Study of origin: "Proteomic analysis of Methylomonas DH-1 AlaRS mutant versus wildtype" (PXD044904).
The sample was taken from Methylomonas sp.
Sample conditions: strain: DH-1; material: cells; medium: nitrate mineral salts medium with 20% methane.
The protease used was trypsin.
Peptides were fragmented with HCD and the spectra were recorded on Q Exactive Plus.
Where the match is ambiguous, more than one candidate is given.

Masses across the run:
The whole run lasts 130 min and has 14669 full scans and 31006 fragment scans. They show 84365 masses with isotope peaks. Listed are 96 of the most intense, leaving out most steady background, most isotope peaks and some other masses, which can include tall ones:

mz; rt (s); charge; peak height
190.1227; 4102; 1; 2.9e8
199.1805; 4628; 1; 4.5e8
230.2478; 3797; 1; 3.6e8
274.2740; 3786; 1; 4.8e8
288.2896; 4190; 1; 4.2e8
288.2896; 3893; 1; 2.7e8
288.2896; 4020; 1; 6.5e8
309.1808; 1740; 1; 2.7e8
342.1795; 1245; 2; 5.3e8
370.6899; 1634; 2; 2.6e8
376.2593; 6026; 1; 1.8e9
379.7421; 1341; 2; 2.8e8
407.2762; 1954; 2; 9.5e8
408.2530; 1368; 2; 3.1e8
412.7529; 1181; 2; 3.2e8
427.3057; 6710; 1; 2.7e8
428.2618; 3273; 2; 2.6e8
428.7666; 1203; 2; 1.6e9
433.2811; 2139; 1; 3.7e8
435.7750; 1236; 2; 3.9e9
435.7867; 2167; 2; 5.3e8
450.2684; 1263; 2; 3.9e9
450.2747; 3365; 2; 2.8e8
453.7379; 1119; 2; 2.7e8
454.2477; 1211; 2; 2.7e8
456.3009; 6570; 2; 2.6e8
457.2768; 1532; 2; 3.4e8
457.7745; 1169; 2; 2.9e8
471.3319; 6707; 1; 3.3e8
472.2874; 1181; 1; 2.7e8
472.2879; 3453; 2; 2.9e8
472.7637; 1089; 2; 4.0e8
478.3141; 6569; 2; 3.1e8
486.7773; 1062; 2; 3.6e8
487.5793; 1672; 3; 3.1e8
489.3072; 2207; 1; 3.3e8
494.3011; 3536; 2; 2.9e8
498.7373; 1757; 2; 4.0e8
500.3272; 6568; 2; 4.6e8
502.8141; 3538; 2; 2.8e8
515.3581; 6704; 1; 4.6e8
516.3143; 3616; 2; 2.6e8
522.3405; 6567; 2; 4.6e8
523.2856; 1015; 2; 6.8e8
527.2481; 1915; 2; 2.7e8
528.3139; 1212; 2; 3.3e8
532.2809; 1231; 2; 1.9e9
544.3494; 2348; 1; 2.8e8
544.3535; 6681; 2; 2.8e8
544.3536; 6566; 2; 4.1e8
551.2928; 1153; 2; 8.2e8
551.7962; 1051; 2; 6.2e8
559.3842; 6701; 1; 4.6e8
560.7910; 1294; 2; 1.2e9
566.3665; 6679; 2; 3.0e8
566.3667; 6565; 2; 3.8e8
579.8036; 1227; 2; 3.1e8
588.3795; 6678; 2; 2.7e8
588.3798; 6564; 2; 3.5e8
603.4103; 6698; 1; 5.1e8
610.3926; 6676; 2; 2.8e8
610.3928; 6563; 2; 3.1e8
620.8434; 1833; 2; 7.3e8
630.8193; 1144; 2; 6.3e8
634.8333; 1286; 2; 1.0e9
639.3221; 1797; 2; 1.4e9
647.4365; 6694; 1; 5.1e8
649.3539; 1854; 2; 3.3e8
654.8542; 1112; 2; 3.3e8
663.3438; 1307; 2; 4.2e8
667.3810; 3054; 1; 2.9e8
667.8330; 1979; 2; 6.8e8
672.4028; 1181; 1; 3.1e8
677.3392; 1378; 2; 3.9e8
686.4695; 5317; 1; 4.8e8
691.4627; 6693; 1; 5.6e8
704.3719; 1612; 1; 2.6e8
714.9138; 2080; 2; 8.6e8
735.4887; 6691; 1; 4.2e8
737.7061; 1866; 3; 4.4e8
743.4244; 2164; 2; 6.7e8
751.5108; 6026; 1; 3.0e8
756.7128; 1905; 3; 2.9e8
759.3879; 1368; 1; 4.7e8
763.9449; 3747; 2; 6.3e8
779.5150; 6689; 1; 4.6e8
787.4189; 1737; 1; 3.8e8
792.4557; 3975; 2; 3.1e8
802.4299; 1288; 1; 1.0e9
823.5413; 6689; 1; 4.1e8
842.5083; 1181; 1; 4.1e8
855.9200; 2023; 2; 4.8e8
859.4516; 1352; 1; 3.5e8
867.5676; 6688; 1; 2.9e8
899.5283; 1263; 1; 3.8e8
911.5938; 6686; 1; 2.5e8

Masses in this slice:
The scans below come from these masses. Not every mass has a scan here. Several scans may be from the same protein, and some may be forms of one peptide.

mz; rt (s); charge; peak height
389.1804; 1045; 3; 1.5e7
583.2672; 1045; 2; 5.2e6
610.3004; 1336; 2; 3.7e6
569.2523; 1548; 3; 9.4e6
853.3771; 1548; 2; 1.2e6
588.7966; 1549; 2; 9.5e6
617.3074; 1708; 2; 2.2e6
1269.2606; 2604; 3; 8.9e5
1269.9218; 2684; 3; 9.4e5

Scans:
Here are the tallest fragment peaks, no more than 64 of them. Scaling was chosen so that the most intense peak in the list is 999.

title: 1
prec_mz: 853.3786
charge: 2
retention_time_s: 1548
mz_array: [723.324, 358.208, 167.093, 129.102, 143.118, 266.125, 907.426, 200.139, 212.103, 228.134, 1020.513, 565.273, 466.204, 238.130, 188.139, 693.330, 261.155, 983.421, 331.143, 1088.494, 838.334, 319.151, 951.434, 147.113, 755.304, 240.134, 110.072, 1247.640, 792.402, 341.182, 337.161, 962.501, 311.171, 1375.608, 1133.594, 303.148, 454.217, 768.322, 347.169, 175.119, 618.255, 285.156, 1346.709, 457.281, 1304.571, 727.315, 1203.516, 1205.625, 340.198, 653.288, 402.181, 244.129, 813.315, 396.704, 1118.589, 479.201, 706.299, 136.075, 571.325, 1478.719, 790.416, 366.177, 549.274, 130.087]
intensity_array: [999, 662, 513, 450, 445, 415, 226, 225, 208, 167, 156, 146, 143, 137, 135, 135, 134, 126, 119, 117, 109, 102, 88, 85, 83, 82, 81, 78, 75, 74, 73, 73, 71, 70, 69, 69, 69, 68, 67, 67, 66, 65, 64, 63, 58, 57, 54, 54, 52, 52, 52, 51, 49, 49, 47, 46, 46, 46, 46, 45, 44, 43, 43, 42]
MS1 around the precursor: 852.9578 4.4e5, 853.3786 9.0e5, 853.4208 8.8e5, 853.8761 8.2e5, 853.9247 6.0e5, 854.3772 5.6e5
Peak assignments:
- 175.119: y1
- 479.201: y4
- 723.324: y6
- 951.434: y8
- 1088.494: y9
- 1203.516: y10
- 1304.571: y11
- 1375.608: y12
- 768.322: y13++
- 331.143: b2
- 402.181: b3
- 618.255: b5
- 983.421: b8
- 706.299: y6-NH3
- 143.118: a1
- 303.148: a2
- 366.177: internal DHL
- 110.072: immonium H
Peptide call: (cam)-LC(cam)ATDHLDPFGSC(cam)R (confidence 0.85)

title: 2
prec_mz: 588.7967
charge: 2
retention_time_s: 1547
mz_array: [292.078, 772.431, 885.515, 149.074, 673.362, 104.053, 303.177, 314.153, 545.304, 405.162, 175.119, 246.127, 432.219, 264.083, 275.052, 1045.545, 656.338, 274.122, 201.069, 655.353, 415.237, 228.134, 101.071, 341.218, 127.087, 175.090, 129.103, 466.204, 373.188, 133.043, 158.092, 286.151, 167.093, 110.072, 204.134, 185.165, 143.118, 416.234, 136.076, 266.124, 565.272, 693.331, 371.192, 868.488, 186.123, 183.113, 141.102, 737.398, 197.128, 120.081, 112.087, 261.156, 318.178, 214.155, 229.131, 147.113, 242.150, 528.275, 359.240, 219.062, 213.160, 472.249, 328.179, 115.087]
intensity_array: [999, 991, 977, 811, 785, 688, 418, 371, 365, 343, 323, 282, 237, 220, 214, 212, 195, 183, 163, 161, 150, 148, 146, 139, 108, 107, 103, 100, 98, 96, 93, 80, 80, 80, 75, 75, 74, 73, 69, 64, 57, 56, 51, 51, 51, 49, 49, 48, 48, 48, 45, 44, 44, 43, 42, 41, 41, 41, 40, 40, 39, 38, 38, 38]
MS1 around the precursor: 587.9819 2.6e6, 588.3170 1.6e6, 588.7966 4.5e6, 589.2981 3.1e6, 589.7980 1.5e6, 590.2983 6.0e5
Peak assignments:
- 175.119: y1
- 303.177: y3
- 432.219: y4
- 545.304: y5
- 673.362: y6
- 772.431: y7
- 885.515: y8
- 1045.545: y9
- 292.078: b2
- 405.162: b3
- 158.092: y1-NH3
- 229.131: y2-NH3
- 286.151: y3-NH3
- 528.275: y5-NH3
- 655.353: y6-H2O
- 656.338: y6-NH3
- 328.179: y6-H2O++
- 868.488: y8-NH3
- 264.083: a2
- 185.165: internal LV-CO
- 213.160: internal LV
- 214.155: internal QI-CO
- 228.134: internal VQ
- 242.150: internal QI
- 246.127: internal C(cam)L-CO
- 274.122: internal C(cam)L
- 341.218: internal LVQ
- 371.192: internal QIE
- 373.188: internal C(cam)LV
- 101.071: immonium Q
- 104.053: immonium M
- 112.087: immonium R-NH3
- 133.043: immonium C(cam)
Peptide call: MC(cam)LVQIEGAR (confidence 0.99)

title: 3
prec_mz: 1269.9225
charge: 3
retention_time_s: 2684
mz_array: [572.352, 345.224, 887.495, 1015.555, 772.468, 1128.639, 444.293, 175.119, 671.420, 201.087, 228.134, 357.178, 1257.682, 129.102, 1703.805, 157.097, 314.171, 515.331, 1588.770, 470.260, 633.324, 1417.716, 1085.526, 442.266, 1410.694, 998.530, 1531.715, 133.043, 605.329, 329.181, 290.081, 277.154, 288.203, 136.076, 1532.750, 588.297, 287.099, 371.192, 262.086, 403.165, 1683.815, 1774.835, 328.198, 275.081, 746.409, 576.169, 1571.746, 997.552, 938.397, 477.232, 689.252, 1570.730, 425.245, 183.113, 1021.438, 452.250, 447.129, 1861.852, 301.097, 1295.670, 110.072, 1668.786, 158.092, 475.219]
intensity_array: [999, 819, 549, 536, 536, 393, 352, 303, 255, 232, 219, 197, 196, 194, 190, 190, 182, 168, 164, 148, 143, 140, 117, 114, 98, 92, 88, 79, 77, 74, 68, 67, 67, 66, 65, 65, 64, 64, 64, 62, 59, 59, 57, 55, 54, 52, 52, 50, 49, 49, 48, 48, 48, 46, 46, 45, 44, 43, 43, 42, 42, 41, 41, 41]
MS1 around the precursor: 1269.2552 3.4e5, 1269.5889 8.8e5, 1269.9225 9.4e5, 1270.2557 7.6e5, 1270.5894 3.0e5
Peak assignments:
- 175.119: y1
- 288.203: y2
- 345.224: y3
- 444.293: y4
- 515.331: y5
- 572.352: y6
- 671.420: y7
- 772.468: y8
- 887.495: y9
- 1015.555: y10
- 1128.639: y11
- 1257.682: y12
- 1417.716: y13
- 1588.770: y15
- 1703.805: y16
- 1774.835: y17
- 157.097: b2
- 228.134: b3
- 357.178: b4
- 470.260: b5
- 633.324: b6
- 746.409: b7
- 1085.526: b10
- 1295.670: b12
- 1410.694: b13
- 1570.730: b14
- 1683.815: b15
- 158.092: y1-NH3
- 328.198: y3-NH3
- 997.552: y10-H2O
- 998.530: y10-NH3
- 1571.746: y15-NH3
- 452.250: b5-H2O
- 129.102: a2
- 329.181: a4
- 442.266: a5
- 605.329: a6
- 201.087: internal AE
- 262.086: internal TC(cam)
- 275.081: internal NC(cam)
- 277.154: internal LY
- 287.099: internal N(deam)GN
- 290.081: internal C(cam)E
- 314.171: internal AEL
- 371.192: internal ELQ
- 403.165: internal C(cam)EL
- 447.129: internal N(deam)GNC(cam)
- 477.232: internal AELY
- 110.072: immonium H
- 133.043: immonium C(cam)
- 136.076: immonium Y
Peptide call: GVAELYISDHPLDC(cam)LTC(cam)SAN(deam)GNC(cam)ELQDTVGAVGLR with an M+2 precursor (confidence 0.85)

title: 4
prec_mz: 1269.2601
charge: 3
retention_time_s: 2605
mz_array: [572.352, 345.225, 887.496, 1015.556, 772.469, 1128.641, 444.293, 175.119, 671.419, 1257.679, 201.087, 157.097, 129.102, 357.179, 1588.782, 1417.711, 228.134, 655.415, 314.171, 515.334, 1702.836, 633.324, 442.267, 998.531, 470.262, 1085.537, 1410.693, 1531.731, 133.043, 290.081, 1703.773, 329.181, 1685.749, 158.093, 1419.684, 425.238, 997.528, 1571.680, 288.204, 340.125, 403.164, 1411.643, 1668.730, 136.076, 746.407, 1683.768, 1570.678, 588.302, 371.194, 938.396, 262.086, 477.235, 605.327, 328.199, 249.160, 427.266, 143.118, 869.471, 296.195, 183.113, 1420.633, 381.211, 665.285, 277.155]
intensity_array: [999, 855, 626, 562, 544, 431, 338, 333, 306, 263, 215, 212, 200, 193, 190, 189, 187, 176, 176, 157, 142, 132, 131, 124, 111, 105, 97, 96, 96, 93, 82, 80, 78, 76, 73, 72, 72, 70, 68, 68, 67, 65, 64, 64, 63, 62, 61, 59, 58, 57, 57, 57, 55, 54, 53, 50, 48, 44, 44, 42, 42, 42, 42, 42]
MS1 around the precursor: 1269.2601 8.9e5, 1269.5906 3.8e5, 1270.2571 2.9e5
Peak assignments:
- 175.119: y1
- 288.204: y2
- 345.225: y3
- 444.293: y4
- 515.334: y5
- 572.352: y6
- 671.419: y7
- 772.469: y8
- 887.496: y9
- 1015.556: y10
- 1128.641: y11
- 1257.679: y12
- 1417.711: y13
- 1588.782: y15
- 1702.836: y16
- 157.097: b2
- 228.134: b3
- 357.179: b4
- 470.262: b5
- 633.324: b6
- 746.407: b7
- 1085.537: b10
- 1410.693: b13
- 158.093: y1-NH3
- 328.199: y3-NH3
- 427.266: y4-NH3
- 998.531: y10-NH3
- 1420.633: y26-NH3++
- 129.102: a2
- 329.181: a4
- 442.267: a5
- 605.327: a6
- 201.087: internal AE
- 249.160: internal LY-CO
- 262.086: internal TC(cam)
- 277.155: internal LY
- 290.081: internal C(cam)E
- 314.171: internal AEL
- 340.125: internal SDH
- 371.194: internal ELQ
- 403.164: internal C(cam)EL
- 477.235: internal AELY
- 133.043: immonium C(cam)
- 136.076: immonium Y
Peptide call: GVAELYISDHPLDC(cam)LTC(cam)SANGNC(cam)ELQDTVGAVGLR with an M+1 precursor (confidence 0.95)

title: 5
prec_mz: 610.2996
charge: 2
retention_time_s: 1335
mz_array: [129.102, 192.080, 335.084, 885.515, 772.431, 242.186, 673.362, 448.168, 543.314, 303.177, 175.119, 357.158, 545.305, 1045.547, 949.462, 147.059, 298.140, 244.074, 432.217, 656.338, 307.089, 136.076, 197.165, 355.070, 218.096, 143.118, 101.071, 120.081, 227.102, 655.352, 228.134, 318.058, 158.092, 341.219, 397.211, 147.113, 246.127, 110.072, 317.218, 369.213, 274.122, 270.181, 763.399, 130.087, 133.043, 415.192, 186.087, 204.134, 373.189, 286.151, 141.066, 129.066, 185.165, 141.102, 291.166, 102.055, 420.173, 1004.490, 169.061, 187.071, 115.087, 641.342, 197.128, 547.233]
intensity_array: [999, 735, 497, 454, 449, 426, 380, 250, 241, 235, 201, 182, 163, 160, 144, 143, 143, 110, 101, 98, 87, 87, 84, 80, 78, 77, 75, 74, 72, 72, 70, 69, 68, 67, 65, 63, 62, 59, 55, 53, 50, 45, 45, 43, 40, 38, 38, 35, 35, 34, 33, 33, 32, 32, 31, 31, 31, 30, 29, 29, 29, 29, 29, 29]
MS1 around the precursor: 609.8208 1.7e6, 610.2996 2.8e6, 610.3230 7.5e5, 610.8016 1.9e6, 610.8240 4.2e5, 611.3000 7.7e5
Compared with scan 2, this peptide measures about 43.01 Da heavier. Shared peaks include that scan's y1, y3, y4, y5, y6, y7, y8 and y9. Moved by the same mass: scan 2's b2 to 335.084, b3 to 448.168.
Peak assignments:
- 175.119: y1
- 303.177: y3
- 432.217: y4
- 545.305: y5
- 673.362: y6
- 772.431: y7
- 885.515: y8
- 1045.547: y9
- 335.084: b2
- 448.168: b3
- 547.233: b4
- 158.092: y1-NH3
- 286.151: y3-NH3
- 415.192: y4-NH3
- 655.352: y6-H2O
- 656.338: y6-NH3
- 147.059: a1
- 307.089: a2
- 420.173: a3
- 129.066: internal GA
- 169.061: internal EG-H2O
- 187.071: internal EG
- 228.134: internal VQ
- 246.127: internal C(cam)L-CO
- 274.122: internal C(cam)L
- 341.219: internal LVQ
- 373.189: internal C(cam)LV
- 101.071: immonium Q
- 102.055: immonium E
- 133.043: immonium C(cam)
Peptide call: (carb)-MC(cam)LVQIEGAR (confidence 0.85)

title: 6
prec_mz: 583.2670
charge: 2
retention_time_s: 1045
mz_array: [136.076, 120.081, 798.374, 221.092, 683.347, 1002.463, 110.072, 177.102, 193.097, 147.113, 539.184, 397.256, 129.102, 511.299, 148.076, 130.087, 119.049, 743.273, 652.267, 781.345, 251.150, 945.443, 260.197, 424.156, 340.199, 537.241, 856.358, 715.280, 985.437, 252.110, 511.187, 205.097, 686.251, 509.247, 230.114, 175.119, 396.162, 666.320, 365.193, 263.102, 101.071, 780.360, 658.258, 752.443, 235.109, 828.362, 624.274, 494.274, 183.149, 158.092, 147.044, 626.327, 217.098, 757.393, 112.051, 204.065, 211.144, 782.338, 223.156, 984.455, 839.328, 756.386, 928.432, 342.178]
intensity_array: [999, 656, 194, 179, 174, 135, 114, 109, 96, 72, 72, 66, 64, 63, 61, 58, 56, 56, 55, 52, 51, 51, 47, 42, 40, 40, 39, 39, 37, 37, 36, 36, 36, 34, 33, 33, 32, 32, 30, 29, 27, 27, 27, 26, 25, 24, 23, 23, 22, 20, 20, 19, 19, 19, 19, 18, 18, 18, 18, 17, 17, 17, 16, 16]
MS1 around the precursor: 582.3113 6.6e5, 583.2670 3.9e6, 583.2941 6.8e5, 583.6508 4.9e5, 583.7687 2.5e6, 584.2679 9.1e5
Peak assignments:
- 147.113: y1
- 260.197: y2
- 397.256: y3
- 511.299: y4
- 626.327: y5
- 683.347: y6
- 342.178: y6++
- 798.374: y7
- 945.443: y8
- 1002.463: y9
- 221.092: b2
- 129.102: y1-H2O
- 130.087: y1-NH3
- 494.274: y4-NH3
- 666.320: y6-NH3
- 780.360: y7-H2O
- 781.345: y7-NH3
- 984.455: y9-H2O
- 985.437: y9-NH3
- 193.097: a2
- 177.102: internal GF-CO
- 205.097: internal GF
- 223.156: internal HL-CO
- 235.109: internal FD-CO
- 251.150: internal HL
- 252.110: internal NH
- 263.102: internal FD
- 365.193: internal NHL
- 424.156: internal GDNH
- 110.072: immonium H
- 120.081: immonium F
- 136.076: immonium Y
Peptide call: YGFDGDNHLK (confidence 0.99)

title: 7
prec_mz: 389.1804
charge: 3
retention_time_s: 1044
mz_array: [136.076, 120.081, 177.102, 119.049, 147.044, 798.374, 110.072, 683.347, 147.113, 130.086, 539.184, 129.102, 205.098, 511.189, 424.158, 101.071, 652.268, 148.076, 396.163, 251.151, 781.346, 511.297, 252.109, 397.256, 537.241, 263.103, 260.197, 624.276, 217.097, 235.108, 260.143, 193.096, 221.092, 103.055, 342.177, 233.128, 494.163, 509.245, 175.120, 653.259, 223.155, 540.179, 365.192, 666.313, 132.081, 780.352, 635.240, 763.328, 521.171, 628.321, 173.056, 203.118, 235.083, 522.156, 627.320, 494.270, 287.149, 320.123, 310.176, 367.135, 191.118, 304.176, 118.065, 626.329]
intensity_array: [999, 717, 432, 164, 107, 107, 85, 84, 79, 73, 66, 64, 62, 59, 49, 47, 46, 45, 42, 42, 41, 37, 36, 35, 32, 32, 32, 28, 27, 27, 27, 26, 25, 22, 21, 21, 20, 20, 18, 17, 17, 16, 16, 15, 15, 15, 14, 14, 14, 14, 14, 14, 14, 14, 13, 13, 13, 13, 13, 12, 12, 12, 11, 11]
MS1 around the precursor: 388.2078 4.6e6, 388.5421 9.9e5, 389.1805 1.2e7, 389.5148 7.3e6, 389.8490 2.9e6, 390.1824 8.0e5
Same neutral mass as scan 6, at another charge and at about the same time. Shared peaks include that scan's y1, y2, y3, y4, y5, y6, y6++ and y7.
Peak assignments:
- 147.113: y1
- 260.197: y2
- 397.256: y3
- 511.297: y4
- 626.329: y5
- 683.347: y6
- 342.177: y6++
- 798.374: y7
- 221.092: b2
- 129.102: y1-H2O
- 130.086: y1-NH3
- 494.270: y4-NH3
- 781.346: y7-NH3
- 193.096: a2
- 173.056: internal DG
- 177.102: internal GF-CO
- 205.098: internal GF
- 223.155: internal HL-CO
- 235.108: internal FD-CO
- 251.151: internal HL
- 252.109: internal NH
- 263.103: internal FD
- 320.123: internal GFD
- 365.192: internal NHL
- 367.135: internal DNH
- 424.158: internal GDNH
- 110.072: immonium H
- 120.081: immonium F
- 136.076: immonium Y
Peptide call: YGFDGDNHLK (confidence 0.99)

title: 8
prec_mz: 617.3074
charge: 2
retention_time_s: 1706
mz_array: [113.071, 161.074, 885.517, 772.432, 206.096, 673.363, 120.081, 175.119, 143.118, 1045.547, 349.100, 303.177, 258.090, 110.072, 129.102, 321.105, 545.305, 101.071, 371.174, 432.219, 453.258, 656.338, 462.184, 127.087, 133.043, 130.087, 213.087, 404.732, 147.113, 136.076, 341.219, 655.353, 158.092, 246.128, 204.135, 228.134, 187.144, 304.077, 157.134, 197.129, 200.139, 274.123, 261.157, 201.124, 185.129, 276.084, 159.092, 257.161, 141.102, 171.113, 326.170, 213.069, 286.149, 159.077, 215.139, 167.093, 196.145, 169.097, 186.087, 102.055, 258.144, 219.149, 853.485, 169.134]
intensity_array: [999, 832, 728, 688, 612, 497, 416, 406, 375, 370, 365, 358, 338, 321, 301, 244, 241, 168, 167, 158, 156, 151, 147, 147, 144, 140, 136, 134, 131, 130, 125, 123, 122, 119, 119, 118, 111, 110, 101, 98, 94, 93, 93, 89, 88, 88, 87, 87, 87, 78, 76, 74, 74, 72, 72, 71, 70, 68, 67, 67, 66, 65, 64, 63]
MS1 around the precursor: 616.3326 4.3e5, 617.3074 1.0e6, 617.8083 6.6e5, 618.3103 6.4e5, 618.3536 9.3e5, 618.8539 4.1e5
Compared with scan 2, this peptide measures about 57.02 Da heavier. The peaks in common include that scan's y1, y3, y4, y5, y6, y7, y8 and y9. Shifted by that mass: scan 2's b2 to 349.100, b3 to 462.184.
Peak assignments:
- 175.119: y1
- 303.177: y3
- 432.219: y4
- 545.305: y5
- 673.363: y6
- 772.432: y7
- 885.517: y8
- 1045.547: y9
- 349.100: b2
- 462.184: b3
- 158.092: y1-NH3
- 286.149: y3-NH3
- 655.353: y6-H2O
- 656.338: y6-NH3
- 161.074: a1
- 321.105: a2
- 200.139: internal VQ-CO
- 228.134: internal VQ
- 246.128: internal C(cam)L-CO
- 274.123: internal C(cam)L
- 341.219: internal LVQ
- 101.071: immonium Q
- 102.055: immonium E
- 133.043: immonium C(cam)
Peptide call: (cam)-MC(cam)LVQIEGAR (confidence 0.85); or M(cam)C(cam)LVQIEGAR (confidence 0.05)

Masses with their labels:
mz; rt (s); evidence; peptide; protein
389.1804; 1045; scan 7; YGFDGDNHLK; Formate dehydrogenase (A0AA91I621)
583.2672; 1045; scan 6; YGFDGDNHLK; Formate dehydrogenase (A0AA91I621)
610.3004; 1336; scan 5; (carb)-MC(cam)LVQIEGAR; Formate dehydrogenase (A0AA91I621)
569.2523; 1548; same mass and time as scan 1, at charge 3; (cam)-LC(cam)ATDHLDPFGSC(cam)R; Formate dehydrogenase (A0AA91I621)
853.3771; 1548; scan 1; (cam)-LC(cam)ATDHLDPFGSC(cam)R; Formate dehydrogenase (A0AA91I621)
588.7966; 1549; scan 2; MC(cam)LVQIEGAR; Formate dehydrogenase (A0AA91I621)
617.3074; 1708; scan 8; (cam)-MC(cam)LVQIEGAR (site uncertain); Formate dehydrogenase (A0AA91I621)
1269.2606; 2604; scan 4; GVAELYISDHPLDC(cam)LTC(cam)SANGNC(cam)ELQDTVGAVGLR with an M+1 precursor; Formate dehydrogenase (A0AA91I621)
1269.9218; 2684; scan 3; GVAELYISDHPLDC(cam)LTC(cam)SAN(deam)GNC(cam)ELQDTVGAVGLR with an M+2 precursor; Formate dehydrogenase (A0AA91I621)

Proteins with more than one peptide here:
- Scans 1, 2, 3, 4, 5, 6, 7 and 8: 4 peptides of Formate dehydrogenase (A1356_08805, A0AA91I621, Methylomonas koyamae). These scans cover residues 51-74, 103-137 and 141-150 of its 950 residues.